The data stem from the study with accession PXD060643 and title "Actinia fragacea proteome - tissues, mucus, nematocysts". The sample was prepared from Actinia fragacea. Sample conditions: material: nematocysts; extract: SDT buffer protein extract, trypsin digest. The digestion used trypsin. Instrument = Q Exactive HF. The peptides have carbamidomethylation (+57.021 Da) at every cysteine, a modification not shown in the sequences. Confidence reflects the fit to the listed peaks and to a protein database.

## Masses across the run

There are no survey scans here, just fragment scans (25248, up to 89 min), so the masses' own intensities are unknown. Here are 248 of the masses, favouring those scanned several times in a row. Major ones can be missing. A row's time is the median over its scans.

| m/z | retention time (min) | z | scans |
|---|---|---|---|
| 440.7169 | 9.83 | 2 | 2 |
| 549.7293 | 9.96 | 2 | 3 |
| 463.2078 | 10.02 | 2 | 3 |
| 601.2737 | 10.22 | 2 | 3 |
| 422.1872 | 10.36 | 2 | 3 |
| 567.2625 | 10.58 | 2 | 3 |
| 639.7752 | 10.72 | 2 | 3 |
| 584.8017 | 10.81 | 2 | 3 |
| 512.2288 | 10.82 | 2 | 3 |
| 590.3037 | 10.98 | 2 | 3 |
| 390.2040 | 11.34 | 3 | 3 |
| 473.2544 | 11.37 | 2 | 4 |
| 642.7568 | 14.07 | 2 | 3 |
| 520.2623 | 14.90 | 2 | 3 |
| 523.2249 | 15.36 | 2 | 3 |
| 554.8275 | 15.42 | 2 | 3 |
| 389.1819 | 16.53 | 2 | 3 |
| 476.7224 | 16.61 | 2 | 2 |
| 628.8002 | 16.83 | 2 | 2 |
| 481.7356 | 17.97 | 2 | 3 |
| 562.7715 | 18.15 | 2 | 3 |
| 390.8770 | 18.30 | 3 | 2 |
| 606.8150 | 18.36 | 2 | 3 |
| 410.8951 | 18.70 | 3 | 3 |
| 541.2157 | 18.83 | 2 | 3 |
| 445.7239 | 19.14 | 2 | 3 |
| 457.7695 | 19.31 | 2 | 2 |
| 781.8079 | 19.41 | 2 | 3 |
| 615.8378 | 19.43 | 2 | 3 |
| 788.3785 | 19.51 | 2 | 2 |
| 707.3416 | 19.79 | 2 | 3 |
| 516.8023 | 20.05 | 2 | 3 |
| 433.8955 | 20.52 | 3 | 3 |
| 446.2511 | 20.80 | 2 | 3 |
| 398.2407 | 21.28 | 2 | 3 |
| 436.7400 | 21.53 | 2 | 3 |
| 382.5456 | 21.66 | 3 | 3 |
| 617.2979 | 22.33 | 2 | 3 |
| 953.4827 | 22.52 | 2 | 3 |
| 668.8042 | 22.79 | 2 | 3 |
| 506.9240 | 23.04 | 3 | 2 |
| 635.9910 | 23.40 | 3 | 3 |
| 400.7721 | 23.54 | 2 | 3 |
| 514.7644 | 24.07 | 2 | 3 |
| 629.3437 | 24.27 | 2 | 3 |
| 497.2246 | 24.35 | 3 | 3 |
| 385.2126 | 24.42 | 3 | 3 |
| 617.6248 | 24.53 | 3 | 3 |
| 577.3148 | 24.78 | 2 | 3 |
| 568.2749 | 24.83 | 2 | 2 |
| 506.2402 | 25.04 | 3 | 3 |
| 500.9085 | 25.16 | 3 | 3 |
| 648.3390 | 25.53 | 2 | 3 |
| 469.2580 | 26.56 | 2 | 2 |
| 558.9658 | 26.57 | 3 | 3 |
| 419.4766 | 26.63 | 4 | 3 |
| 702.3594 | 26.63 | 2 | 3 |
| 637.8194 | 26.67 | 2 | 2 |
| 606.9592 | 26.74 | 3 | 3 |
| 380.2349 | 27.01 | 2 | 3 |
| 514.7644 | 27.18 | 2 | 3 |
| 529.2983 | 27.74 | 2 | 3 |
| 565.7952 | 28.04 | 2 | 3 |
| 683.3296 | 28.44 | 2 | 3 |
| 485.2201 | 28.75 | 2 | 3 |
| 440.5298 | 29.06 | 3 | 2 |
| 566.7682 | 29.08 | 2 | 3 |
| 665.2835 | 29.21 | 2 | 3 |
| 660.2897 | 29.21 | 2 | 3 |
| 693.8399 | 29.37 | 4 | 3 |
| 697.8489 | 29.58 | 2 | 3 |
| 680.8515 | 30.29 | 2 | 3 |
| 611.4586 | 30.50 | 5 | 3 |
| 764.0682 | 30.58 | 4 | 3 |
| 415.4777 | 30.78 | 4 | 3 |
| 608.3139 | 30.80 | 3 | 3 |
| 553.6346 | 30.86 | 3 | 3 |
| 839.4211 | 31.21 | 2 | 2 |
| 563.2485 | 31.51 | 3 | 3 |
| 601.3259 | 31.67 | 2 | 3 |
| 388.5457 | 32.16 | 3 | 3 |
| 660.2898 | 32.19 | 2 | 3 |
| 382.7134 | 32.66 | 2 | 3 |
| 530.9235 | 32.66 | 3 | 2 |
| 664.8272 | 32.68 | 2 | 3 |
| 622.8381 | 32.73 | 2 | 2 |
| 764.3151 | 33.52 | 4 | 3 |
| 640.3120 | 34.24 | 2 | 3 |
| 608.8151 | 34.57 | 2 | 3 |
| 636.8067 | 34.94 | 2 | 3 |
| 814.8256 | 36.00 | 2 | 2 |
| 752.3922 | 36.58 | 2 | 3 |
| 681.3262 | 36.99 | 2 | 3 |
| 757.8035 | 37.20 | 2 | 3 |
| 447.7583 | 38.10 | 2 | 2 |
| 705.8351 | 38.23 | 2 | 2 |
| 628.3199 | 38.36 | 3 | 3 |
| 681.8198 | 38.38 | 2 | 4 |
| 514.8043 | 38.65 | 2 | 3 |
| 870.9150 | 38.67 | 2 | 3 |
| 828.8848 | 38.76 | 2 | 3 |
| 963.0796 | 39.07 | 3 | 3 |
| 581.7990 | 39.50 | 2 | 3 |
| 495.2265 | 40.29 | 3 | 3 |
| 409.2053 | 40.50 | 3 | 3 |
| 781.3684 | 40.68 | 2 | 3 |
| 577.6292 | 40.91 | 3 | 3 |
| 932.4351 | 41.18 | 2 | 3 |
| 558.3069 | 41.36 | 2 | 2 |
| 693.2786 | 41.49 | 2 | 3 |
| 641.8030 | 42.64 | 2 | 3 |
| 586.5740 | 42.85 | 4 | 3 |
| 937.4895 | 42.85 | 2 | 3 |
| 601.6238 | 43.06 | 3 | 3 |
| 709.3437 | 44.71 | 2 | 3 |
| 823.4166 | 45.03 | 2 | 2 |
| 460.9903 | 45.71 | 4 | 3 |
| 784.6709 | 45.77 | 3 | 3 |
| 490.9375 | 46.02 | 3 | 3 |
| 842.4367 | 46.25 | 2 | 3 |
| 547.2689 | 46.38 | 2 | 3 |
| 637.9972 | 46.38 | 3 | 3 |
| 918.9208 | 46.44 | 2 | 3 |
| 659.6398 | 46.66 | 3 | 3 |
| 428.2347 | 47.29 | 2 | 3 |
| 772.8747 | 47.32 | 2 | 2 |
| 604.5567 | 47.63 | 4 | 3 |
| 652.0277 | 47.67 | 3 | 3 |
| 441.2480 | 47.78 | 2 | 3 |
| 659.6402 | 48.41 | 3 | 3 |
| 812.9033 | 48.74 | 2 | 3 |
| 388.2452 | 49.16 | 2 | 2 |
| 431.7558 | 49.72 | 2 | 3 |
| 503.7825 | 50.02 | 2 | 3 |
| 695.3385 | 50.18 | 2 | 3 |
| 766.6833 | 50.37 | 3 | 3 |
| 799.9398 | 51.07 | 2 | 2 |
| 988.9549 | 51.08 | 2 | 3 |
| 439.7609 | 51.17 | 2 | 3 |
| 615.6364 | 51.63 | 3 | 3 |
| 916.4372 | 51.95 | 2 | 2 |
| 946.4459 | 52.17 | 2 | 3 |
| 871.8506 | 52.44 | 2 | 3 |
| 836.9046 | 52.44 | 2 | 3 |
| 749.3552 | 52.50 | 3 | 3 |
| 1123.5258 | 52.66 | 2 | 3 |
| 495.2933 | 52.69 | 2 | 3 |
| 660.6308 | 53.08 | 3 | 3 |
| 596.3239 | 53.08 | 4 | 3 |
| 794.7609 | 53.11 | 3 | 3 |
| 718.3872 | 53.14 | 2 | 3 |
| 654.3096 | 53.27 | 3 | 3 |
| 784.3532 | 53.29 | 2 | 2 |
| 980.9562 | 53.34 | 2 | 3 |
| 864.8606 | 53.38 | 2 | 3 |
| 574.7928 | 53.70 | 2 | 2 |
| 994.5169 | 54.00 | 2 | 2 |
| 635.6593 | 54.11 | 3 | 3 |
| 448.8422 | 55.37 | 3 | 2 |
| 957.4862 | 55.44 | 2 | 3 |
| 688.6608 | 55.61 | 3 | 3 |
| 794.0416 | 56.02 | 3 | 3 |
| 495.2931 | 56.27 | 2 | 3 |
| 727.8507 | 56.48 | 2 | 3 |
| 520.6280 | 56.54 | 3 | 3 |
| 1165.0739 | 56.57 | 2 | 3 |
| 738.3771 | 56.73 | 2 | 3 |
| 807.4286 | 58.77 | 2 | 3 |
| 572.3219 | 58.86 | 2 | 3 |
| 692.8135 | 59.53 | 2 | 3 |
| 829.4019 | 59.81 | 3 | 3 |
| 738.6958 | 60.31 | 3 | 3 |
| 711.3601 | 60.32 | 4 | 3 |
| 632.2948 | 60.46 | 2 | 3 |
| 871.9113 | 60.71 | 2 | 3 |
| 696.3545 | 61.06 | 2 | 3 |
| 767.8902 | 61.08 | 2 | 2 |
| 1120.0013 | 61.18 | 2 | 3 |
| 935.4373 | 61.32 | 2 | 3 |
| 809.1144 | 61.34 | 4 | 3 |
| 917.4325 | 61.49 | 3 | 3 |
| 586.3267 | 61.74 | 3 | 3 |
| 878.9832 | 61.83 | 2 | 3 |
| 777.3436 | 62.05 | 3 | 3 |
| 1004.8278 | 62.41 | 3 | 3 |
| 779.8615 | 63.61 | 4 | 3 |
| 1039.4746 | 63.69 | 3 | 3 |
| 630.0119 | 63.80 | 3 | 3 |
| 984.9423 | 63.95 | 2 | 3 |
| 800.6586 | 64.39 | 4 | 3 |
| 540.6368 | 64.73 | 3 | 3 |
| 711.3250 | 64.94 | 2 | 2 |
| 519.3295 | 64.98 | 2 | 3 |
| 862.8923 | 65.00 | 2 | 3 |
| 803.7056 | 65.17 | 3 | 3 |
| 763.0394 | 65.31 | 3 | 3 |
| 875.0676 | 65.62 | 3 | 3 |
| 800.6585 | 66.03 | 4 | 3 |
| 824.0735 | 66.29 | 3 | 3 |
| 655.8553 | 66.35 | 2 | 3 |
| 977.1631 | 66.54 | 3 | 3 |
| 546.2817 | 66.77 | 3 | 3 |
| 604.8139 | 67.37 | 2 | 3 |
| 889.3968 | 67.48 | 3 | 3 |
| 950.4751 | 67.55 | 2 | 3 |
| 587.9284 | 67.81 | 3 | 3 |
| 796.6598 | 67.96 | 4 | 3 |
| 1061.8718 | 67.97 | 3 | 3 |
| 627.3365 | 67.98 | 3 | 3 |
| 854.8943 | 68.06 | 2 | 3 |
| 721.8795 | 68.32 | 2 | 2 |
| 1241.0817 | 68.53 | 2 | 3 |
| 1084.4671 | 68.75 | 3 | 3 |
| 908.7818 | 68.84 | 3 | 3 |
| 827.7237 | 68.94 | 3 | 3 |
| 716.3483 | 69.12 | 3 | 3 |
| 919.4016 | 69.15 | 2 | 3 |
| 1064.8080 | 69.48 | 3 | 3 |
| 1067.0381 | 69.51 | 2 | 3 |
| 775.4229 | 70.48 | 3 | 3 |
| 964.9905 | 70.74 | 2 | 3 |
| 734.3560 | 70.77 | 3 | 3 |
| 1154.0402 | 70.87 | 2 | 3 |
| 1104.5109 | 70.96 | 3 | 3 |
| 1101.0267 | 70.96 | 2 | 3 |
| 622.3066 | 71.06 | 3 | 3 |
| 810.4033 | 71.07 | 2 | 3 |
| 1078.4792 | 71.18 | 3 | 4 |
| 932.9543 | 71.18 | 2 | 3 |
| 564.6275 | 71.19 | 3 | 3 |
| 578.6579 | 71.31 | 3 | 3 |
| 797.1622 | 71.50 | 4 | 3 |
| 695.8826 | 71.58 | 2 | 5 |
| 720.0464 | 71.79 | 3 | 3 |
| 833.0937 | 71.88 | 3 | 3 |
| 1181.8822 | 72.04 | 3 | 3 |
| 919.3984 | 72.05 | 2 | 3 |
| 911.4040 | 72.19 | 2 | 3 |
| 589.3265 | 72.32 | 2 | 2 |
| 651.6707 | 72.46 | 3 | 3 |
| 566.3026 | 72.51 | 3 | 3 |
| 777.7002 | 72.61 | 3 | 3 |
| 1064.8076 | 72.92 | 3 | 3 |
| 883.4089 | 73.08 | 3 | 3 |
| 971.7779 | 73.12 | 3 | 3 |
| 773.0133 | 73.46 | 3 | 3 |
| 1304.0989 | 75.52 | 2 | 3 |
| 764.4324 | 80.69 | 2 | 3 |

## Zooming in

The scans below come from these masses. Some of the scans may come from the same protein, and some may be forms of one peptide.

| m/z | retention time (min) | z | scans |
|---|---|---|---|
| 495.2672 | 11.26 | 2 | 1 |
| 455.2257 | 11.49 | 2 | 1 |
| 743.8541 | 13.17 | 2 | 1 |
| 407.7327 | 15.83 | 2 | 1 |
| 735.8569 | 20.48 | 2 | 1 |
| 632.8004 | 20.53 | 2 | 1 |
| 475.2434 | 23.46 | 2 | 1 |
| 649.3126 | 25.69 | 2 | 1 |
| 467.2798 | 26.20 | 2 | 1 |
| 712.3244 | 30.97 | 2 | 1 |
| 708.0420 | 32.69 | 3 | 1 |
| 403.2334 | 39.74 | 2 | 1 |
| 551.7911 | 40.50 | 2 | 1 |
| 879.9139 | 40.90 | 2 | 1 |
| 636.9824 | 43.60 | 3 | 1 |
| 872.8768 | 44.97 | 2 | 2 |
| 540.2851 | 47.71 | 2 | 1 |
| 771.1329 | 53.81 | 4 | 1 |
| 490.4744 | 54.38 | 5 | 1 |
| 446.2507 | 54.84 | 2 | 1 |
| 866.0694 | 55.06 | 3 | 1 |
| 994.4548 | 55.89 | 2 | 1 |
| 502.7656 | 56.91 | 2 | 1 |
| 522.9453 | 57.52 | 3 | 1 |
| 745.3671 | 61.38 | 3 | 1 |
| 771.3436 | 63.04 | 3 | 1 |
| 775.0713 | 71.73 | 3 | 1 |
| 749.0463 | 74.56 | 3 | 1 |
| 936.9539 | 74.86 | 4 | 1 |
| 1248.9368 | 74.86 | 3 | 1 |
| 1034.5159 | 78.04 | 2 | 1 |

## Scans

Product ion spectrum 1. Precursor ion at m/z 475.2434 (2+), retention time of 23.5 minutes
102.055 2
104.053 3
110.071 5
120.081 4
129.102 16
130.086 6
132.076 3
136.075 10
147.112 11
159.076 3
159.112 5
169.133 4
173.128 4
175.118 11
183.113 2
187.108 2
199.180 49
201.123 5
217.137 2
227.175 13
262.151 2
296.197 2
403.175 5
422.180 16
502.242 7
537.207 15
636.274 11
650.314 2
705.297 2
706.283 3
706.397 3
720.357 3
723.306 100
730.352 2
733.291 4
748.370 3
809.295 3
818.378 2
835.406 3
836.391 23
Peptide candidates:
  IISTNMDR: 0.85
From: folate gamma-glutamyl hydrolase (LOC116302182, A0A6P8IK17, Actinia tenebrosa)
Identified fragments:
| m/z | ion |
|---|---|
| 104.053 | Imm-M |
| 173.128 | IS-CO internal |
| 175.118 | y1 |
| 183.113 | IS-H2O internal |
| 199.180 | a2 |
| 201.123 | IS internal |
| 227.175 | b2 |
| 296.197 | b3-H2O |
| 403.175 | y3-H2O |
| 636.274 | y5 |
| 705.297 | y6-H2O |
| 706.283 | y6-NH3 |
| 723.306 | y6 |
| 818.378 | y7-H2O |
| 836.391 | y7 |

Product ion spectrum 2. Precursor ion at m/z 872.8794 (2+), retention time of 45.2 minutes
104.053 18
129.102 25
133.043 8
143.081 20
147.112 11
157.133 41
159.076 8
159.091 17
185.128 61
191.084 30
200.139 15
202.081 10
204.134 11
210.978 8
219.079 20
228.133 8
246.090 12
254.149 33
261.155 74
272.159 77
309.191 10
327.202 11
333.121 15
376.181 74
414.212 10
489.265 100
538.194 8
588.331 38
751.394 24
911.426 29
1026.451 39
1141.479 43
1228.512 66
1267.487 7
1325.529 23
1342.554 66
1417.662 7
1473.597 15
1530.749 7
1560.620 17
Peptide candidates: no reliable match

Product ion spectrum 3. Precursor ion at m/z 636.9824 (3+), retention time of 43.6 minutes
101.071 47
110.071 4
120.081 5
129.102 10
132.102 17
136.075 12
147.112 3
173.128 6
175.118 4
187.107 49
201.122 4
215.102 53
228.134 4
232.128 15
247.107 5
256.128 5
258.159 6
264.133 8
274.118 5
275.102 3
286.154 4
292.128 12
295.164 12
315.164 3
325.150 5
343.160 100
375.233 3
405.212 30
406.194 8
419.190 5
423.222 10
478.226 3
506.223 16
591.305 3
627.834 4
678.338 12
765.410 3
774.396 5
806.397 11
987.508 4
Peptide candidates:
  SKDWDSLGTIQSTSEVR: 0.70
From: E3 ubiquitin-protein ligase UBR4-like isoform X1 (LOC116290180, A0A6P8HBM5, Actinia tenebrosa), if the peptide is right
Identified fragments:
| m/z | ion |
|---|---|
| 101.071 | Imm-Q |
| 175.118 | y1 |
| 591.305 | y5 |
| 678.338 | y6 |
| 806.397 | y7 |

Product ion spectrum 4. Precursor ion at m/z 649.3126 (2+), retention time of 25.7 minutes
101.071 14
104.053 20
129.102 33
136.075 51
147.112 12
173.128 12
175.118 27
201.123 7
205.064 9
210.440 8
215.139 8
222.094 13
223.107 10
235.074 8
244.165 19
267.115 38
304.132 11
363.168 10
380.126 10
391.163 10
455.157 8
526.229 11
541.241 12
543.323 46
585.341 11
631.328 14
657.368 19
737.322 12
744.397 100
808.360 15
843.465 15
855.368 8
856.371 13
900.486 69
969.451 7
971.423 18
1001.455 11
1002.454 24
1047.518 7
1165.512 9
Peptide candidates:
  YSM[Oxidation]GVSNPSALR: 0.99
From: vesicle-fusing ATPase (LOC116302752, A0A6P8IMB3, Actinia tenebrosa)
Identified fragments:
| m/z | ion |
|---|---|
| 104.053 | Imm-M |
| 136.075 | Imm-Y |
| 175.118 | y1 |
| 205.064 | M[Oxidation]G internal |
| 223.107 | a2 |
| 235.074 | SM[Oxidation] internal |
| 304.132 | M[Oxidation]GV internal |
| 380.126 | b3-H2O |
| 391.163 | b4-CH4SO |
| 455.157 | b4 |
| 543.323 | y5 |
| 657.368 | y6 |
| 744.397 | y7 |
| 843.465 | y8 |
| 900.486 | y9 |
| 1047.518 | y10 |

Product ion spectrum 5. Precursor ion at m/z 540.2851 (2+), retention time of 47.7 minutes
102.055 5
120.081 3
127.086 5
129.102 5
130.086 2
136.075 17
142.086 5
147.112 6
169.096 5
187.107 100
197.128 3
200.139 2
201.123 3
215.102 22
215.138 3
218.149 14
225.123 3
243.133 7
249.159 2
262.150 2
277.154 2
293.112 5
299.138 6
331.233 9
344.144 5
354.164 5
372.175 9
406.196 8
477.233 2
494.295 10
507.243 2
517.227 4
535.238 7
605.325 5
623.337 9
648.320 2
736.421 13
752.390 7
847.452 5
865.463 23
Peptide candidates:
  DVELEYIAK: 0.99
From: vesicle-fusing ATPase (LOC116302752, A0A6P8IMB3, Actinia tenebrosa)
Identified fragments:
| m/z | ion |
|---|---|
| 102.055 | Imm-E |
| 129.102 | y1-H2O |
| 130.086 | y1-NH3 |
| 136.075 | Imm-Y |
| 147.112 | y1 |
| 187.107 | a2 |
| 200.139 | y2-H2O |
| 201.123 | y2-NH3 |
| 215.102 | b2 |
| 215.138 | EL-CO internal |
| 218.149 | y2 |
| 225.123 | EL-H2O internal |
| 243.133 | EL internal |
| 249.159 | YI-CO internal |
| 277.154 | YI internal |
| 293.112 | EY internal |
| 331.233 | y3 |
| 344.144 | b3 |
| 354.164 | ELE-H2O internal |
| 372.175 | ELE internal |
| 406.196 | LEY internal |
| 477.233 | EYIA internal |
| 494.295 | y4 |
| 535.238 | ELEY internal |
| 605.325 | y5-H2O |
| 623.337 | y5 |
| 736.421 | y6 |
| 847.452 | y7-H2O |
| 865.463 | y7 |

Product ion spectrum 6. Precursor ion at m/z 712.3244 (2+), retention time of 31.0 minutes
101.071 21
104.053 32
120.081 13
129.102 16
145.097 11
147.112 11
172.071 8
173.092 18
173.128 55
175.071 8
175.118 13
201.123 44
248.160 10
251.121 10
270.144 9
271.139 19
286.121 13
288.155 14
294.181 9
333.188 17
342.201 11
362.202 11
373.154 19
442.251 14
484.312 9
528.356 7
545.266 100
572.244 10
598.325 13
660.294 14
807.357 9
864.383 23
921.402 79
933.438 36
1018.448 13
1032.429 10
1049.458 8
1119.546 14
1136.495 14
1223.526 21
Peptide candidates:
  SLSSQGGFDPDSAR: 0.99
From: E3 ubiquitin-protein ligase UBR4-like isoform X1 (LOC116290180, A0A6P8HBM5, Actinia tenebrosa)
Identified fragments:
| m/z | ion |
|---|---|
| 101.071 | Imm-Q |
| 120.081 | Imm-F |
| 173.128 | a2 |
| 175.071 | SS internal |
| 175.118 | y1 |
| 201.123 | b2 |
| 270.144 | b3-H2O |
| 288.155 | b3 |
| 333.188 | y3 |
| 545.266 | y5 |
| 660.294 | y6 |
| 807.357 | y7 |
| 864.383 | y8 |
| 921.402 | y9 |
| 1032.429 | y10-NH3 |
| 1049.458 | y10 |
| 1136.495 | y11 |
| 1223.526 | y12 |

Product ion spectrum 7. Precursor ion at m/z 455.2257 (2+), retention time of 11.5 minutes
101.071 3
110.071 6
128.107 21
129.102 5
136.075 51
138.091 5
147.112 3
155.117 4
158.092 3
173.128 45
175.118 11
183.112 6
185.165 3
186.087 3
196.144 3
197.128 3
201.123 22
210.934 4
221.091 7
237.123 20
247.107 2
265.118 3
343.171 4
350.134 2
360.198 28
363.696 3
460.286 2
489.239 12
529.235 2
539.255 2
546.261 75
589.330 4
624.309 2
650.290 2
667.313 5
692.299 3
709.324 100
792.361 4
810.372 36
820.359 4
Peptide candidates:
  VTYGEGGAR: 0.99
From: Phosphate carrier protein, mitochondrial-like (LOC116303277, A0A6P8IP76, Actinia tenebrosa)
Identified fragments:
| m/z | ion |
|---|---|
| 136.075 | Imm-Y |
| 158.092 | y1-NH3 |
| 173.128 | a2 |
| 175.118 | y1 |
| 183.112 | b2-H2O |
| 186.087 | GGA internal |
| 201.123 | b2 |
| 221.091 | YG internal |
| 265.118 | y6-NH3^2 |
| 343.171 | y4-NH3 |
| 350.134 | YGE internal |
| 360.198 | y4 |
| 489.239 | y5 |
| 529.235 | y6-NH3 |
| 546.261 | y6 |
| 692.299 | y7-NH3 |
| 709.324 | y7 |
| 792.361 | y8-H2O |
| 810.372 | y8 |

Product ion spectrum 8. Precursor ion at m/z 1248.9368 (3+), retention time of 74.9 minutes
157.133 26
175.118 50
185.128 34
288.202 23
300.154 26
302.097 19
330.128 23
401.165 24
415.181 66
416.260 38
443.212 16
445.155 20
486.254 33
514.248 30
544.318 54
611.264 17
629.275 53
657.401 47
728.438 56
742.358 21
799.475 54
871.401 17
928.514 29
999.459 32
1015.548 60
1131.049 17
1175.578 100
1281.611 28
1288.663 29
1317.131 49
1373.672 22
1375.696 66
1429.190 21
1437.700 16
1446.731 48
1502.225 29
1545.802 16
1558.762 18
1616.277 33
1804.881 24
Peptide candidates:
  LADDVDLEQIAAETHGYVGSDVASLCSEAALQQIR: 0.99
From: vesicle-fusing ATPase (LOC116302752, A0A6P8IMB3, Actinia tenebrosa)
Identified fragments:
| m/z | ion |
|---|---|
| 157.133 | a2 |
| 175.118 | y1 |
| 185.128 | b2 |
| 288.202 | y2 |
| 300.154 | b3 |
| 302.097 | ADD internal |
| 330.128 | DDV internal |
| 401.165 | ADDV internal |
| 415.181 | b4 |
| 416.260 | y3 |
| 443.212 | DVDL internal |
| 445.155 | DDVD internal |
| 486.254 | a5 |
| 514.248 | b5 |
| 544.318 | y4 |
| 611.264 | b6-H2O |
| 629.275 | b6 |
| 657.401 | y5 |
| 728.438 | y6 |
| 742.358 | b7 |
| 799.475 | y7 |
| 871.401 | b8 |
| 928.514 | y8 |
| 999.459 | b9 |
| 1015.548 | y9 |
| 1131.049 | y21^2 |
| 1175.578 | y10 |
| 1281.611 | y24^2 |
| 1288.663 | y11 |
| 1317.131 | y25^2 |
| 1373.672 | y26^2 |
| 1375.696 | y12 |
| 1429.190 | y27-NH3^2 |
| 1437.700 | y27^2 |
| 1446.731 | y13 |
| 1502.225 | y28^2 |
| 1545.802 | y14 |
| 1558.762 | y29^2 |
| 1616.277 | y30^2 |
| 1804.881 | y17 |

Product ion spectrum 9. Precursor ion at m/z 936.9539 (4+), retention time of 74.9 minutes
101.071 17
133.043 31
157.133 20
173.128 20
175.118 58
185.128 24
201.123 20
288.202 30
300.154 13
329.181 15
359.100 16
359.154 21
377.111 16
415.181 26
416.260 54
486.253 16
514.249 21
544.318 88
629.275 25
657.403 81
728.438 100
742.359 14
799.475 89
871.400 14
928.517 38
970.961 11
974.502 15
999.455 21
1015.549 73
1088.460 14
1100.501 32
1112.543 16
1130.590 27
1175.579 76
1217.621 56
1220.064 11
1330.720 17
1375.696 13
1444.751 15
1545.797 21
The same neutral mass as scan 8, in a different charge state and at about the same time. Recurring here: that scan's y5, y6, y7, y8, y9, y10, y12 and y14.
Peptide candidates:
  LADDVDLEQIAAETHGYVGSDVASLCSEAALQQIR: 0.99
From: vesicle-fusing ATPase (LOC116302752, A0A6P8IMB3, Actinia tenebrosa)
Identified fragments:
| m/z | ion |
|---|---|
| 101.071 | Imm-Q |
| 133.043 | Imm-C(cam) |
| 157.133 | a2 |
| 173.128 | SL-CO internal |
| 175.118 | y1 |
| 185.128 | b2 |
| 201.123 | SL internal |
| 288.202 | y2 |
| 300.154 | b3 |
| 359.100 | CSE-H2O internal |
| 359.154 | VGSD internal |
| 377.111 | CSE internal |
| 415.181 | b4 |
| 416.260 | y3 |
| 486.253 | a5 |
| 514.249 | b5 |
| 544.318 | y4 |
| 629.275 | b6 |
| 657.403 | y5 |
| 728.438 | y6 |
| 742.359 | b7 |
| 799.475 | y7 |
| 871.400 | b8 |
| 928.517 | y8 |
| 970.961 | b18^2 |
| 999.455 | b9 |
| 1015.549 | y9 |
| 1100.501 | b21^2 |
| 1112.543 | b10 |
| 1175.579 | y10 |
| 1220.064 | b24-H2O^2 |
| 1375.696 | y12 |
| 1545.797 | y14 |

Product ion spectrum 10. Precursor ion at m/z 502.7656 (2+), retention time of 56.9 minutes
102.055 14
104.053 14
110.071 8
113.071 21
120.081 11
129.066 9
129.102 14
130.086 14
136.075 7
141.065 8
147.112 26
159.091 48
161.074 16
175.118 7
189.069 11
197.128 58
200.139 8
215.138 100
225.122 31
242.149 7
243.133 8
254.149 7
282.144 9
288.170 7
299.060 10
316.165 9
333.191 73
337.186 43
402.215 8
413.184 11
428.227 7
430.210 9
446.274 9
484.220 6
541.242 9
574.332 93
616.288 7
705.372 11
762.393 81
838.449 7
Peptide candidates:
  ELGMAGLWK: 0.99
From: Phosphate carrier protein, mitochondrial-like (LOC116303277, A0A6P8IP76, Actinia tenebrosa)
Identified fragments:
| m/z | ion |
|---|---|
| 102.055 | a1 |
| 104.053 | Imm-M |
| 129.066 | AG internal |
| 129.102 | y1-H2O |
| 130.086 | y1-NH3 |
| 147.112 | y1 |
| 159.091 | Imm-W |
| 161.074 | GM-CO internal |
| 189.069 | GM internal |
| 215.138 | a2 |
| 225.122 | b2-H2O |
| 242.149 | AGL internal |
| 243.133 | b2 |
| 282.144 | b3-H2O |
| 316.165 | y2-NH3 |
| 333.191 | y2 |
| 413.184 | b4-H2O |
| 428.227 | AGLW internal |
| 446.274 | y3 |
| 484.220 | b5-H2O |
| 541.242 | b6-H2O |
| 574.332 | y5 |
| 705.372 | y6 |
| 762.393 | y7 |

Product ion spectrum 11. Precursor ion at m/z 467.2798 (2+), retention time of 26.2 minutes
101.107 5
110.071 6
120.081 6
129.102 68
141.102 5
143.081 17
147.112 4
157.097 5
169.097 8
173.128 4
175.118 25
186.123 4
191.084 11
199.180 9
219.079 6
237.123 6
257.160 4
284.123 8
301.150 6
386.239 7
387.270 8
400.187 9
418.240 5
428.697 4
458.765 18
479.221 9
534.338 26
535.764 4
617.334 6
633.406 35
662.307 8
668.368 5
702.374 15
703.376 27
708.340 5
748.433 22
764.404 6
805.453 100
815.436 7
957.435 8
Peptide candidates:
  KGDVFLVR: 0.99
From: vesicle-fusing ATPase (LOC116302752, A0A6P8IMB3, Actinia tenebrosa)
Identified fragments:
| m/z | ion |
|---|---|
| 101.107 | a1 |
| 120.081 | Imm-F |
| 169.097 | b2-NH3 |
| 175.118 | y1 |
| 186.123 | b2 |
| 257.160 | y2-NH3 |
| 284.123 | b3-NH3 |
| 301.150 | b3 |
| 387.270 | y3 |
| 458.765 | p-NH3^2 |
| 534.338 | y4 |
| 633.406 | y5 |
| 748.433 | y6 |
| 805.453 | y7 |

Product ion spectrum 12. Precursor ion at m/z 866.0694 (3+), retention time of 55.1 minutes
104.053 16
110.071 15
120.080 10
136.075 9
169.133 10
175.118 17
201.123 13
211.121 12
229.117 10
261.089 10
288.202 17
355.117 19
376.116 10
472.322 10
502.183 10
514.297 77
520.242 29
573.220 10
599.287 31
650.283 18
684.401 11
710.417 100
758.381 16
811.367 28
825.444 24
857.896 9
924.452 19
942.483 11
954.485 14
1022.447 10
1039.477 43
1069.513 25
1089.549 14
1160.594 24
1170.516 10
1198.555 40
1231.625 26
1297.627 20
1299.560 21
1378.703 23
Peptide candidates:
  QRAENPDLDMEVEDEDPVPEIR: 0.99
From: vesicle-fusing ATPase (LOC116302752, A0A6P8IMB3, Actinia tenebrosa)
Identified fragments:
| m/z | ion |
|---|---|
| 104.053 | Imm-M |
| 175.118 | y1 |
| 201.123 | DL-CO internal |
| 229.117 | DL internal |
| 261.089 | ME internal |
| 288.202 | y2 |
| 376.116 | DME internal |
| 514.297 | y4 |
| 520.242 | b9^2 |
| 599.287 | b5 |
| 650.283 | b11^2 |
| 710.417 | y6 |
| 811.367 | b7 |
| 825.444 | y7 |
| 924.452 | b8 |
| 954.485 | y8 |
| 1022.447 | b9-NH3 |
| 1039.477 | b9 |
| 1069.513 | y9 |
| 1170.516 | b10 |
| 1198.555 | y10 |
| 1297.627 | y11 |
| 1299.560 | b11 |

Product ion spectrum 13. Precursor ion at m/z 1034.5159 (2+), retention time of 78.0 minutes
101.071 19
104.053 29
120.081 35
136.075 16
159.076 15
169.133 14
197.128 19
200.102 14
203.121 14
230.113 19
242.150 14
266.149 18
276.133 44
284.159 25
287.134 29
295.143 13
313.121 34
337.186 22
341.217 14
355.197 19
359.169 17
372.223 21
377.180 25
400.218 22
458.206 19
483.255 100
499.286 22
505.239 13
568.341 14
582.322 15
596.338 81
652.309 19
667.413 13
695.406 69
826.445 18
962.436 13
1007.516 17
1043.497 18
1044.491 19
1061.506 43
Peptide candidates:
  FQTQFFYVPVSAQLVMY: 0.90
From: Actin-like (LOC116303049, A0A6P8IPH7, Actinia tenebrosa)
Identified fragments:
| m/z | ion |
|---|---|
| 101.071 | Imm-Q |
| 104.053 | Imm-M |
| 120.081 | Imm-F |
| 136.075 | Imm-Y |
| 266.149 | PVS-H2O internal |
| 276.133 | b2 |
| 284.159 | PVS internal |
| 287.134 | SAQ internal |
| 313.121 | y2 |
| 341.217 | QLV internal |
| 355.197 | PVSA internal |
| 359.169 | b3-H2O |
| 377.180 | b3 |
| 400.218 | SAQL internal |
| 458.206 | FFY internal |
| 483.255 | PVSAQ internal |
| 505.239 | b4 |
| 596.338 | PVSAQL internal |
| 652.309 | b5 |
| 962.436 | b7 |
| 1007.516 | y9 |
| 1043.497 | b8-H2O |
| 1044.491 | b8-H2O M+1 |
| 1061.506 | b8 |

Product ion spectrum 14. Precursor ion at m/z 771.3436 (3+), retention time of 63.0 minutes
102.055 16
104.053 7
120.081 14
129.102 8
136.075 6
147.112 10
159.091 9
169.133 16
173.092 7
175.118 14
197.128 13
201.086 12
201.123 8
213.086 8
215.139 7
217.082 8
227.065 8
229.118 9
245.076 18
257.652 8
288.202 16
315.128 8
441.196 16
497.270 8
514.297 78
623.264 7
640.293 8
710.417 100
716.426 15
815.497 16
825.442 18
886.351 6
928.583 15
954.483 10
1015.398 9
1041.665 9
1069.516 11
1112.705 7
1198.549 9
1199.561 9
Compared with scan 12, this peptide measures about 284.18 Da lighter. The peaks in common include that scan's y1, y2, y4, y6, y7, y8, y9 and y10. Shifted by that mass: that scan's b10 to 886.351 (b8 here), b11 to 1015.398 (b9 here).
Peptide candidates:
  AENPDLDMEVEDEDPVPEIR: 0.99
From: vesicle-fusing ATPase (LOC116302752, A0A6P8IMB3, Actinia tenebrosa)
Identified fragments:
| m/z | ion |
|---|---|
| 102.055 | Imm-E |
| 104.053 | Imm-M |
| 169.133 | PV-CO internal |
| 173.092 | a2 |
| 175.118 | y1 |
| 197.128 | PV internal |
| 201.086 | b2 |
| 201.123 | DL-CO internal |
| 213.086 | PD internal |
| 217.082 | ED-CO internal |
| 227.065 | ED-H2O internal |
| 229.118 | DL internal |
| 245.076 | ED internal |
| 257.652 | y4^2 |
| 288.202 | y2 |
| 315.128 | b3 |
| 441.196 | PDLD internal |
| 497.270 | y4-NH3 |
| 514.297 | y4 |
| 623.264 | b6-NH3 |
| 640.293 | b6 |
| 710.417 | y6 |
| 825.442 | y7 |
| 886.351 | b8 |
| 954.483 | y8 |
| 1015.398 | b9 |
| 1069.516 | y9 |
| 1198.549 | y10 |
| 1199.561 | y10 M+1 |
Likely interfering peptide: ITSEALLVTQQLVK (2+, m/z 771.96): y1 147.112, b2 215.139, y6 716.426, y7 815.497, y8 928.583, y9 1041.665, y10 1112.705

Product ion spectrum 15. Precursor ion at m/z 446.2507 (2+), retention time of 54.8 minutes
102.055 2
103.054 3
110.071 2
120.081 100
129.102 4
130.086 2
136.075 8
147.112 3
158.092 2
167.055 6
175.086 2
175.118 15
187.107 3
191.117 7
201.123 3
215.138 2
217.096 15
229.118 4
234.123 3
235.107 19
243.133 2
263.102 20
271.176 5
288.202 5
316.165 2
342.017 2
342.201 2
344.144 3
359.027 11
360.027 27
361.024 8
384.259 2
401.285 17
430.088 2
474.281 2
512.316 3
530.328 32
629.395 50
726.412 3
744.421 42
Peptide candidates:
  DFVLELR: 0.30
  DFVELLR: 0.20
From: Probable E3 ubiquitin ligase complex SCF subunit sconB (LOC116302096, A0A6P8IKB8, Actinia tenebrosa), if the peptide is right
Identified fragments, taking the likeliest candidate:
| m/z | ion |
|---|---|
| 102.055 | Imm-E |
| 120.081 | Imm-F |
| 158.092 | y1-NH3 |
| 175.118 | y1 |
| 215.138 | LE-CO internal |
| 235.107 | a2 |
| 243.133 | LE internal |
| 263.102 | b2 |
| 271.176 | y2-NH3 |
| 288.202 | y2 |
| 342.201 | VLE internal |
| 512.316 | y4-H2O |
| 530.328 | y4 |
| 629.395 | y5 |

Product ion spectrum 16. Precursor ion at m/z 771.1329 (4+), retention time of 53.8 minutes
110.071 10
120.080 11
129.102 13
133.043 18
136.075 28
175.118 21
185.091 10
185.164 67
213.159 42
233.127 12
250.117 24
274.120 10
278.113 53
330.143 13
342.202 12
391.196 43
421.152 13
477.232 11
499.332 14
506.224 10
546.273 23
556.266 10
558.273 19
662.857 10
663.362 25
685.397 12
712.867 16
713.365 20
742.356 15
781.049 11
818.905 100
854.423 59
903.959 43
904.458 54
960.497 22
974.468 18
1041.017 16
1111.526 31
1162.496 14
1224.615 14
Peptide candidates:
  VIETDPSPYCIVAPDTVIHCEGEPVKR: 0.99
From: vesicle-fusing ATPase (LOC116302752, A0A6P8IMB3, Actinia tenebrosa)
Identified fragments:
| m/z | ion |
|---|---|
| 110.071 | Imm-H |
| 133.043 | Imm-C(cam) |
| 136.075 | Imm-Y |
| 175.118 | y1 |
| 185.091 | PS internal |
| 185.164 | a2 |
| 213.159 | b2 |
| 274.120 | CI internal |
| 342.202 | b3 |
| 421.152 | PYC internal |
| 499.332 | y4 |
| 546.273 | y14^3 |
| 556.266 | y9^2 |
| 558.273 | b5 |
| 685.397 | y6 |
| 712.867 | y12^2 |
| 713.365 | y12^2 M+1 |
| 742.356 | b7 |
| 818.905 | y14^2 |
| 854.423 | y15^2 |
| 903.959 | y16^2 |
| 904.458 | y16^2 M+1 |
| 960.497 | y17^2 |
| 974.468 | y8 |
| 1111.526 | y9 |
| 1162.496 | b10 |
| 1224.615 | y10 |

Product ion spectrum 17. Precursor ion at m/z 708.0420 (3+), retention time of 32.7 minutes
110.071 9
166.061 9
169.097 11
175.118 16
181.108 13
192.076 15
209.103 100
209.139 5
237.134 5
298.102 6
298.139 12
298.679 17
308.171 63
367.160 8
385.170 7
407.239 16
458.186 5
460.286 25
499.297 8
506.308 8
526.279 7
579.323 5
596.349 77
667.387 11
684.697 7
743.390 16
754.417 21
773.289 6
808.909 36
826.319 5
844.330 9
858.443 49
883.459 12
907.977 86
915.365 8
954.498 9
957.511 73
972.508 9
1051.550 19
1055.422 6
Peptide candidates:
  AHVVVMAATNRPNSVDTALR: 0.90
From: vesicle-fusing ATPase (LOC116302752, A0A6P8IMB3, Actinia tenebrosa)
Identified fragments:
| m/z | ion |
|---|---|
| 110.071 | Imm-H |
| 175.118 | y1 |
| 181.108 | a2 |
| 209.103 | b2 |
| 209.139 | HV-CO internal |
| 237.134 | HV internal |
| 308.171 | b3 |
| 407.239 | b4 |
| 460.286 | y4 |
| 506.308 | b5 |
| 743.390 | y14^2 |
| 808.909 | y15^2 |
| 858.443 | y16^2 |
| 907.977 | y17^2 |
| 954.498 | y9-H2O |
| 957.511 | y18^2 |
| 972.508 | y9 |

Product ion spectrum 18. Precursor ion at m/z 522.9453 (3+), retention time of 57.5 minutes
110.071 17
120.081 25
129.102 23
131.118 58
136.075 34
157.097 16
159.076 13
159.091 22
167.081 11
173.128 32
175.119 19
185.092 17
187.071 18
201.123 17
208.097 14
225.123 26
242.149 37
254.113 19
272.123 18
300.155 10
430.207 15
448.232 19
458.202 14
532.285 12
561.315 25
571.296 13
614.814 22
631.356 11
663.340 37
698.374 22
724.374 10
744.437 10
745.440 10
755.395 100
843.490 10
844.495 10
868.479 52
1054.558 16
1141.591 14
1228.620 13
Peptide candidates: not identified

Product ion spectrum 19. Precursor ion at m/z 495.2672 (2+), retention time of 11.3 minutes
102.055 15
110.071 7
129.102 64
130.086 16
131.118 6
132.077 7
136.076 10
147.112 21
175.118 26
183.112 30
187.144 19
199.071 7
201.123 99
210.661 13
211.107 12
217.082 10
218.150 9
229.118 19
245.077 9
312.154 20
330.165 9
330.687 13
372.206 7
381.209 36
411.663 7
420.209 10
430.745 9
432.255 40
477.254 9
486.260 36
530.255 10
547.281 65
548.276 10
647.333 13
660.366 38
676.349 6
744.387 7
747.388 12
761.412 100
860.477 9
Peptide candidates:
  EVTLDKER: 0.99
From: Actin-like (LOC116303049, A0A6P8IPH7, Actinia tenebrosa)
Identified fragments:
| m/z | ion |
|---|---|
| 102.055 | a1 |
| 175.118 | y1 |
| 201.123 | a2 |
| 211.107 | b2-H2O |
| 229.118 | b2 |
| 312.154 | b3-H2O |
| 330.165 | b3 |
| 330.687 | y5^2 |
| 372.206 | y6-H2O^2 |
| 381.209 | y6^2 |
| 430.745 | y7^2 |
| 432.255 | y3 |
| 486.260 | p-H2O^2 |
| 530.255 | y4-NH3 |
| 547.281 | y4 |
| 660.366 | y5 |
| 744.387 | y6-NH3 |
| 761.412 | y6 |
| 860.477 | y7 |

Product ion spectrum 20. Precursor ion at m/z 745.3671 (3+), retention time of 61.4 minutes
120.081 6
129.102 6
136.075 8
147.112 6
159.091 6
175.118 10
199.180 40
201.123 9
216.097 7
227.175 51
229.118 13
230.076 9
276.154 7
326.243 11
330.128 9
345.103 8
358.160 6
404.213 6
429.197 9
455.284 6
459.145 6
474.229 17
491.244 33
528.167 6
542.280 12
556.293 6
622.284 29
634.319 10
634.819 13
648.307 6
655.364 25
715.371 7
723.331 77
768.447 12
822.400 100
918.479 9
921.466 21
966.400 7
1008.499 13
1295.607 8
Peptide candidates:
  LLVEEAINDDNSVVTMSQEK: 0.99
From: vesicle-fusing ATPase (LOC116302752, A0A6P8IMB3, Actinia tenebrosa)
Identified fragments:
| m/z | ion |
|---|---|
| 129.102 | y1-H2O |
| 147.112 | y1 |
| 199.180 | a2 |
| 201.123 | VT internal |
| 216.097 | SQ internal |
| 227.175 | b2 |
| 229.118 | VE internal |
| 230.076 | ND internal |
| 276.154 | y2 |
| 326.243 | b3 |
| 330.128 | EEA internal |
| 345.103 | NDD internal |
| 358.160 | VEE internal |
| 404.213 | y3 |
| 429.197 | VEEA internal |
| 455.284 | b4 |
| 459.145 | NDDN internal |
| 491.244 | y4 |
| 622.284 | y5 |
| 655.364 | b6 |
| 723.331 | y6 |
| 768.447 | b7 |
| 822.400 | y7 |
| 921.466 | y8 |
| 1008.499 | y9 |
| 1295.607 | b12-H2O |

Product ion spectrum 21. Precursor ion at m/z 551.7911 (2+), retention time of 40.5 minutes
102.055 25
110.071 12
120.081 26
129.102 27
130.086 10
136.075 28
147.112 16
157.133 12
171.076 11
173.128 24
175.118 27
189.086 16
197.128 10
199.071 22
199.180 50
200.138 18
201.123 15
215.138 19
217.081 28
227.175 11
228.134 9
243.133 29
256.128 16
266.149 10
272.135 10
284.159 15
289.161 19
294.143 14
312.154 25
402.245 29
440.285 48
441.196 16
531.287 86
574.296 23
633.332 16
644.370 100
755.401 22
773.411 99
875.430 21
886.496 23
Peptide candidates:
  ESIEIEINR: 0.99
From: vesicle-fusing ATPase (LOC116302752, A0A6P8IMB3, Actinia tenebrosa)
Identified fragments:
| m/z | ion |
|---|---|
| 102.055 | a1 |
| 173.128 | SI-CO internal |
| 175.118 | y1 |
| 189.086 | a2 |
| 199.071 | b2-H2O |
| 200.138 | IN-CO internal |
| 201.123 | SI internal |
| 215.138 | IE-CO internal |
| 217.081 | b2 |
| 228.134 | IN internal |
| 243.133 | IE internal |
| 266.149 | y4^2 |
| 272.135 | y2-NH3 |
| 289.161 | y2 |
| 312.154 | b3-H2O |
| 402.245 | y3 |
| 441.196 | b4-H2O |
| 531.287 | y4 |
| 644.370 | y5 |
| 755.401 | y6-H2O |
| 773.411 | y6 |
| 886.496 | y7 |

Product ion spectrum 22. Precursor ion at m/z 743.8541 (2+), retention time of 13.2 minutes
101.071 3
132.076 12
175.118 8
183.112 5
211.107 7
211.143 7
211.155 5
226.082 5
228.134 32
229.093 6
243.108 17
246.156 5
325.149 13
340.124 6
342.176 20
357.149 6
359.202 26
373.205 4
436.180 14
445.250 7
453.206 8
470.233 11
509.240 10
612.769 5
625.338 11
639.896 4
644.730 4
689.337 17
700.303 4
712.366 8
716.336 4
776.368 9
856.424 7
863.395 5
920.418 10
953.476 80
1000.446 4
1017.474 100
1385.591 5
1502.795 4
Peptide candidates:
  LNNQPGSSPM[Oxidation]QAAR: 0.99
From: Phosphate carrier protein, mitochondrial-like (LOC116303277, A0A6P8IP76, Actinia tenebrosa)
Identified fragments:
| m/z | ion |
|---|---|
| 101.071 | Imm-Q |
| 175.118 | y1 |
| 211.107 | b2-NH3 |
| 228.134 | b2 |
| 229.093 | NN internal |
| 243.108 | NQ internal |
| 246.156 | y2 |
| 325.149 | b3-NH3 |
| 342.176 | b3 |
| 357.149 | NNQ internal |
| 445.250 | y4 |
| 453.206 | b4-NH3 |
| 470.233 | b4 |
| 509.240 | y10^2 |
| 625.338 | y6-CH4SO |
| 689.337 | y6 |
| 712.366 | y7-CH4SO |
| 776.368 | y7 |
| 856.424 | y9-CH4SO |
| 863.395 | y8 |
| 920.418 | y9 |
| 953.476 | y10-CH4SO |
| 1000.446 | y10-NH3 |
| 1017.474 | y10 |

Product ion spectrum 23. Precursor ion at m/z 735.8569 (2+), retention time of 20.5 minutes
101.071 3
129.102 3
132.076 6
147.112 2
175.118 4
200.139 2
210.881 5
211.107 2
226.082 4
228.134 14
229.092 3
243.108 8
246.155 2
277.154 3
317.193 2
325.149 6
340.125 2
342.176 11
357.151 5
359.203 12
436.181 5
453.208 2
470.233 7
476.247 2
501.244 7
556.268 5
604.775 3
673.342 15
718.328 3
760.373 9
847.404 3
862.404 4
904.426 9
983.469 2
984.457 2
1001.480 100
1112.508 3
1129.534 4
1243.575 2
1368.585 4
Compared with scan 22, this peptide measures about 15.99 Da lighter. Recurring here: that scan's b2, b3, b4, y1 and y2. Moved by the same mass: scan 22's y6 to 673.342, y7 to 760.373, y8 to 847.404, y9 to 904.426, y10 to 1001.480.
Peptide candidates:
  LNNQPGSSPMQAAR: 0.99
From: Phosphate carrier protein, mitochondrial-like (LOC116303277, A0A6P8IP76, Actinia tenebrosa)
Identified fragments:
| m/z | ion |
|---|---|
| 101.071 | Imm-Q |
| 175.118 | y1 |
| 200.139 | a2 |
| 211.107 | b2-NH3 |
| 228.134 | b2 |
| 229.092 | NN internal |
| 243.108 | NQ internal |
| 246.155 | y2 |
| 317.193 | y3 |
| 325.149 | b3-NH3 |
| 342.176 | b3 |
| 357.151 | NNQ internal |
| 453.208 | b4-NH3 |
| 470.233 | b4 |
| 501.244 | y10^2 |
| 556.268 | y11-H2O^2 |
| 673.342 | y6 |
| 760.373 | y7 |
| 847.404 | y8 |
| 904.426 | y9 |
| 983.469 | y10-H2O |
| 984.457 | y10-NH3 |
| 1001.480 | y10 |
| 1112.508 | y11-NH3 |
| 1129.534 | y11 |
| 1243.575 | y12 |

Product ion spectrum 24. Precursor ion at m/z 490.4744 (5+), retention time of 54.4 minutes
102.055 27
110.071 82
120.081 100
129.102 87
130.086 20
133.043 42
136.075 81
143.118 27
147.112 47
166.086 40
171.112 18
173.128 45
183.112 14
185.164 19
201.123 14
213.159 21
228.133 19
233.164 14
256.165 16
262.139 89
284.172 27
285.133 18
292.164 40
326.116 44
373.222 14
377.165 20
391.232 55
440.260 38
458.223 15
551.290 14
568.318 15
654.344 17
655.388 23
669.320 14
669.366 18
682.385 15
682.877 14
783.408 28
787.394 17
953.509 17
Peptide candidates:
  YKVPEALFHPTVLGLNTQGVHK: 0.90
From: Actin-like (LOC116303049, A0A6P8IPH7, Actinia tenebrosa)
Identified fragments:
| m/z | ion |
|---|---|
| 102.055 | Imm-E |
| 110.071 | Imm-H |
| 120.081 | Imm-F |
| 129.102 | y1-H2O |
| 130.086 | y1-NH3 |
| 136.075 | Imm-Y |
| 143.118 | LG-CO internal |
| 147.112 | y1 |
| 171.112 | LG internal |
| 173.128 | TV-CO internal |
| 183.112 | TV-H2O internal |
| 185.164 | VL-CO internal |
| 201.123 | TV internal |
| 213.159 | VL internal |
| 228.133 | LN internal |
| 284.172 | y2 |
| 285.133 | FH internal |
| 292.164 | b2 |
| 373.222 | b3-H2O |
| 391.232 | b3 |
| 440.260 | y4 |
| 551.290 | y5-NH3 |
| 568.318 | y5 |
| 669.366 | y6 |
| 682.385 | y13^2 |
| 783.408 | y7 |
| 953.509 | y9 |

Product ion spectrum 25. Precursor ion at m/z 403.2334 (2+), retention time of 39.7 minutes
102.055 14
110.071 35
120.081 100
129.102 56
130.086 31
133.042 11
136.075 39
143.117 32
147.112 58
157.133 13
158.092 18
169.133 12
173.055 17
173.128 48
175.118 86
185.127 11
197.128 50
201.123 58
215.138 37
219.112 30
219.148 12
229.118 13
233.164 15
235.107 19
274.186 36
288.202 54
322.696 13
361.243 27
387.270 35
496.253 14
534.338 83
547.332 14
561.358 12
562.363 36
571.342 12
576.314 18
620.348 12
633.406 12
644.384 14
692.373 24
Compared with scan 11, this peptide measures about 128.09 Da lighter. The peaks in common include that scan's y1, y3, y4 and y5. Moved by the same mass: scan 11's b3 to 173.055 (b2 here).
Peptide candidates:
  GDVFLVR: 0.95
From: vesicle-fusing ATPase (LOC116302752, A0A6P8IMB3, Actinia tenebrosa)
Identified fragments:
| m/z | ion |
|---|---|
| 120.081 | Imm-F |
| 158.092 | y1-NH3 |
| 173.055 | b2 |
| 175.118 | y1 |
| 274.186 | y2 |
| 387.270 | y3 |
| 534.338 | y4 |
| 633.406 | y5 |

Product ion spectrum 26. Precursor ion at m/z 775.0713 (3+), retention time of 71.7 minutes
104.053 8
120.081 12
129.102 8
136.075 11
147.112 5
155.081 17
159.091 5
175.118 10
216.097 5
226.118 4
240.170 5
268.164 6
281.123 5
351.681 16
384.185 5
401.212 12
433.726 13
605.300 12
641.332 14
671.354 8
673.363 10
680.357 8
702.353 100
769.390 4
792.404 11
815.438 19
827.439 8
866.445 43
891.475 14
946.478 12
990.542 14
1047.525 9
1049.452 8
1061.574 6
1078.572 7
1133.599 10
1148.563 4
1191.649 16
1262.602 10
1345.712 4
Peptide candidates:
  KTMFGNIVVAGGTTMLPGFPER: 0.99
From: Actin-like (LOC116303049, A0A6P8IPH7, Actinia tenebrosa)
Identified fragments:
| m/z | ion |
|---|---|
| 104.053 | Imm-M |
| 120.081 | Imm-F |
| 155.081 | PG internal |
| 175.118 | y1 |
| 216.097 | GGT internal |
| 268.164 | LPG internal |
| 351.681 | y6^2 |
| 384.185 | y3-NH3 |
| 401.212 | y3 |
| 605.300 | y5 |
| 680.357 | b14-H2O^2 |
| 702.353 | y6 |
| 769.390 | p-NH3^3 |
| 792.404 | b7 |
| 815.438 | y7 |
| 891.475 | b8 |
| 946.478 | y8 |
| 990.542 | b9 |
| 1047.525 | y9 |
| 1061.574 | b10 |
| 1148.563 | y10 |

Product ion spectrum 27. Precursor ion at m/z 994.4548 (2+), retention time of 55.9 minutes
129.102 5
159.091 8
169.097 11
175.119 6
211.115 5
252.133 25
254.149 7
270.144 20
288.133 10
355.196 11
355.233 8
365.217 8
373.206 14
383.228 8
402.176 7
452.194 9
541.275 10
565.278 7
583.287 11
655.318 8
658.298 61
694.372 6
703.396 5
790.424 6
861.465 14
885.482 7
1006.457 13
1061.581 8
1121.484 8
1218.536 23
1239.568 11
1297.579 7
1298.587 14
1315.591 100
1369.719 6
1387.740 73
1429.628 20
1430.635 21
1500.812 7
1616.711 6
Peptide candidates:
  ASITWNPPDNTGGMEIER: 0.90
From: Hemicentin-1-like (LOC116303034, A0A6P8IMS7, Actinia tenebrosa)
Identified fragments:
| m/z | ion |
|---|---|
| 159.091 | Imm-W |
| 175.119 | y1 |
| 254.149 | b3-H2O |
| 288.133 | TW internal |
| 355.196 | b4-H2O |
| 373.206 | b4 |
| 402.176 | TWN internal |
| 541.275 | b5-H2O |
| 655.318 | b6-H2O |
| 658.298 | y12^2 |
| 1006.457 | y9 |
| 1121.484 | y10 |
| 1218.536 | y11 |
| 1297.579 | y12-H2O |
| 1315.591 | y12 |
| 1429.628 | y13 |
| 1430.635 | y13 M+1 |

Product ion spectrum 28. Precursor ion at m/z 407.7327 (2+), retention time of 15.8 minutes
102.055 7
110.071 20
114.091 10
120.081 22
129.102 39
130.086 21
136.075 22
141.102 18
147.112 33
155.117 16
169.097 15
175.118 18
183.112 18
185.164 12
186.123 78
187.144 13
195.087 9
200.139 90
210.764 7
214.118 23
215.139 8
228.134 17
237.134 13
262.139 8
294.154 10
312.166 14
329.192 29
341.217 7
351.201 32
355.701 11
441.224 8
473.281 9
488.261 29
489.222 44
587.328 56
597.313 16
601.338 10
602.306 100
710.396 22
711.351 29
Peptide candidates:
  NIVHGFK: 0.99
From: Phosphate carrier protein, mitochondrial-like (LOC116303277, A0A6P8IP76, Actinia tenebrosa)
Identified fragments:
| m/z | ion |
|---|---|
| 110.071 | Imm-H |
| 120.081 | Imm-F |
| 129.102 | y1-H2O |
| 130.086 | y1-NH3 |
| 147.112 | y1 |
| 200.139 | a2 |
| 228.134 | b2 |
| 294.154 | VHG internal |
| 351.201 | y3 |
| 441.224 | VHGF internal |
| 488.261 | y4 |
| 587.328 | y5 |

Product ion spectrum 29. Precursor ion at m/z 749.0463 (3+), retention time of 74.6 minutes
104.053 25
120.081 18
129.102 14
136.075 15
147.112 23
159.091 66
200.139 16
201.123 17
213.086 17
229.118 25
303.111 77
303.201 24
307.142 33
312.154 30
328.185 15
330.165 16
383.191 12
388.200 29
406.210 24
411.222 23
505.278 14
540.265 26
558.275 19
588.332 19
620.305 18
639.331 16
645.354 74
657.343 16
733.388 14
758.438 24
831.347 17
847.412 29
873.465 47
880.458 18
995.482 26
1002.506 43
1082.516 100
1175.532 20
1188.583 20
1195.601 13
Peptide candidates:
  ETVVEVPTTTWEDIGGLDGVK: 0.99
From: vesicle-fusing ATPase (LOC116302752, A0A6P8IMB3, Actinia tenebrosa)
Identified fragments:
| m/z | ion |
|---|---|
| 129.102 | y1-H2O |
| 147.112 | y1 |
| 159.091 | Imm-W |
| 201.123 | TV internal |
| 213.086 | b2-H2O |
| 229.118 | VE internal |
| 303.201 | y3 |
| 312.154 | b3-H2O |
| 328.185 | VVE internal |
| 330.165 | b3 |
| 411.222 | b4-H2O |
| 540.265 | b5-H2O |
| 558.275 | b5 |
| 588.332 | y6 |
| 639.331 | b6-H2O |
| 645.354 | y7 |
| 657.343 | b6 |
| 758.438 | y8 |
| 873.465 | y9 |
| 1002.506 | y10 |
| 1188.583 | y11 |

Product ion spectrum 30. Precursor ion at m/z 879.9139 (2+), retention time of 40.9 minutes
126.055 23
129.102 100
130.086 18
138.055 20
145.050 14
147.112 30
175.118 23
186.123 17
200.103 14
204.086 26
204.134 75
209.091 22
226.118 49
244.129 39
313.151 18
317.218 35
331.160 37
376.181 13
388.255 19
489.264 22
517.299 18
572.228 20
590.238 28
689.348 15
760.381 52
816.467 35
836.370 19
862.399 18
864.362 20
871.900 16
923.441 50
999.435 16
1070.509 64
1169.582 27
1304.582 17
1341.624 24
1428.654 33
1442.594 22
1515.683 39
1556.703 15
Peptide candidates:
  DKSSGDVFYAGDEAIGK: 0.99
From: Actin-like (LOC116303049, A0A6P8IPH7, Actinia tenebrosa)
Identified fragments:
| m/z | ion |
|---|---|
| 129.102 | y1-H2O |
| 130.086 | y1-NH3 |
| 147.112 | y1 |
| 186.123 | y2-H2O |
| 204.134 | y2 |
| 226.118 | b2-H2O |
| 244.129 | b2 |
| 313.151 | b3-H2O |
| 317.218 | y3 |
| 331.160 | b3 |
| 388.255 | y4 |
| 517.299 | y5 |
| 572.228 | b6-H2O |
| 590.238 | b6 |
| 689.348 | y7 |
| 760.381 | y8 |
| 836.370 | b8 |
| 923.441 | y9 |
| 999.435 | b9 |
| 1070.509 | y10 |
| 1169.582 | y11 |
| 1341.624 | y13 |
| 1428.654 | y14 |
| 1442.594 | b14 |
| 1515.683 | y15 |

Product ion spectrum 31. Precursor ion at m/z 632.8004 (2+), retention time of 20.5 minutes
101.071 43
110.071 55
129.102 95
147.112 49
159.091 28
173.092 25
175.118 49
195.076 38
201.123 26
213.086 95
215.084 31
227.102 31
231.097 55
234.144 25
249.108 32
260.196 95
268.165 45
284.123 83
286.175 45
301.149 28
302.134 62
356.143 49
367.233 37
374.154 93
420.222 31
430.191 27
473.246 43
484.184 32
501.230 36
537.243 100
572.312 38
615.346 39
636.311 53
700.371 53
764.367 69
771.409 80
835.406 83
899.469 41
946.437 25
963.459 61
Peptide candidates: not identified

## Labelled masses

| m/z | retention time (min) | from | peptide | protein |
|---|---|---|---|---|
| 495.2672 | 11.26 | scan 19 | EVTLDKER | Actin-like (A0A6P8IPH7) |
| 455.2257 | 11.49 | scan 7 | VTYGEGGAR | Phosphate carrier protein, mitochondrial-like (A0A6P8IP76) |
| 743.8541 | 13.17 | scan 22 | LNNQPGSSPM[Oxidation]QAAR | Phosphate carrier protein, mitochondrial-like (A0A6P8IP76) |
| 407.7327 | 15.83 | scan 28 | NIVHGFK | Phosphate carrier protein, mitochondrial-like (A0A6P8IP76) |
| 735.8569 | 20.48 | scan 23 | LNNQPGSSPMQAAR | Phosphate carrier protein, mitochondrial-like (A0A6P8IP76) |
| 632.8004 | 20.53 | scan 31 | unknown | - |
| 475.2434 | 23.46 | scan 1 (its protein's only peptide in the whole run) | IISTNMDR | folate gamma-glutamyl hydrolase (A0A6P8IK17) (rests on one peptide) |
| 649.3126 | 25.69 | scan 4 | YSM[Oxidation]GVSNPSALR | vesicle-fusing ATPase (A0A6P8IMB3) |
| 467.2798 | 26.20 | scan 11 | KGDVFLVR | vesicle-fusing ATPase (A0A6P8IMB3) |
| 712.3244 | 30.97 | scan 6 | SLSSQGGFDPDSAR | E3 ubiquitin-protein ligase UBR4-like isoform X1 (A0A6P8HBM5) |
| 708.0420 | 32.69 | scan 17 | AHVVVMAATNRPNSVDTALR | vesicle-fusing ATPase (A0A6P8IMB3) |
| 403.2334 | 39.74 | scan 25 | GDVFLVR | vesicle-fusing ATPase (A0A6P8IMB3) |
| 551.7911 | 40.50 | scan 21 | ESIEIEINR | vesicle-fusing ATPase (A0A6P8IMB3) |
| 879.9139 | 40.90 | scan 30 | DKSSGDVFYAGDEAIGK | Actin-like (A0A6P8IPH7) |
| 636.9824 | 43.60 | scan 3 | SKDWDSLGTIQSTSEVR (uncertain) | E3 ubiquitin-protein ligase UBR4-like isoform X1 (A0A6P8HBM5), if the peptide is right |
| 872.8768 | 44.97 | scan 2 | unknown | - |
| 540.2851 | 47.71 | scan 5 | DVELEYIAK | vesicle-fusing ATPase (A0A6P8IMB3) |
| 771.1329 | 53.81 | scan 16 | VIETDPSPYCIVAPDTVIHCEGEPVKR | vesicle-fusing ATPase (A0A6P8IMB3) |
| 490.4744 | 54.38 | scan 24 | YKVPEALFHPTVLGLNTQGVHK | Actin-like (A0A6P8IPH7) |
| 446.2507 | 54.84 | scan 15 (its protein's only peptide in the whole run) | DFVLELR (only a guess) | Probable E3 ubiquitin ligase complex SCF subunit sconB (A0A6P8IKB8), if the peptide is right (rests on one peptide) |
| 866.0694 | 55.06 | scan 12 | QRAENPDLDMEVEDEDPVPEIR | vesicle-fusing ATPase (A0A6P8IMB3) |
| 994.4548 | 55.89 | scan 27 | ASITWNPPDNTGGMEIER | Hemicentin-1-like (A0A6P8IMS7) |
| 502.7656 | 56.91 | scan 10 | ELGMAGLWK | Phosphate carrier protein, mitochondrial-like (A0A6P8IP76) |
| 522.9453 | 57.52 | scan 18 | unknown | - |
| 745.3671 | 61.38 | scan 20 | LLVEEAINDDNSVVTMSQEK | vesicle-fusing ATPase (A0A6P8IMB3) |
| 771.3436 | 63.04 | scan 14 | AENPDLDMEVEDEDPVPEIR | vesicle-fusing ATPase (A0A6P8IMB3) |
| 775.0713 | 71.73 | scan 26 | KTMFGNIVVAGGTTMLPGFPER | Actin-like (A0A6P8IPH7) |
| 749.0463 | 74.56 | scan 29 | ETVVEVPTTTWEDIGGLDGVK | vesicle-fusing ATPase (A0A6P8IMB3) |
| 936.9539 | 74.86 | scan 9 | LADDVDLEQIAAETHGYVGSDVASLCSEAALQQIR | vesicle-fusing ATPase (A0A6P8IMB3) |
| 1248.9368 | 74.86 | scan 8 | LADDVDLEQIAAETHGYVGSDVASLCSEAALQQIR | vesicle-fusing ATPase (A0A6P8IMB3) |
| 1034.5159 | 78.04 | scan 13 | FQTQFFYVPVSAQLVMY | Actin-like (A0A6P8IPH7) |

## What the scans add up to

- Scans 4, 5, 8, 9, 11, 12, 14, 16, 17, 20, 21, 25 and 29: 12 peptides of vesicle-fusing ATPase (LOC116302752, A0A6P8IMB3, Actinia tenebrosa). These scans cover residues 21-40, 143-150, 160-186, 334-353, 385-419, 449-481, 664-672, 696-704 and 707-728 of its 806 residues.
- Scans 7, 10, 22, 23 and 28: 4 peptides of Phosphate carrier protein, mitochondrial-like (LOC116303277, A0A6P8IP76, Actinia tenebrosa). These scans cover residues 92-107 and 281-303 of its 354 residues.
- Scans 13, 19, 24, 26 and 30: 5 peptides of Actin-like (LOC116303049, A0A6P8IPH7, Actinia tenebrosa). These scans cover residues 34-50, 114-130, 220-249 and 264-285 of its 350 residues.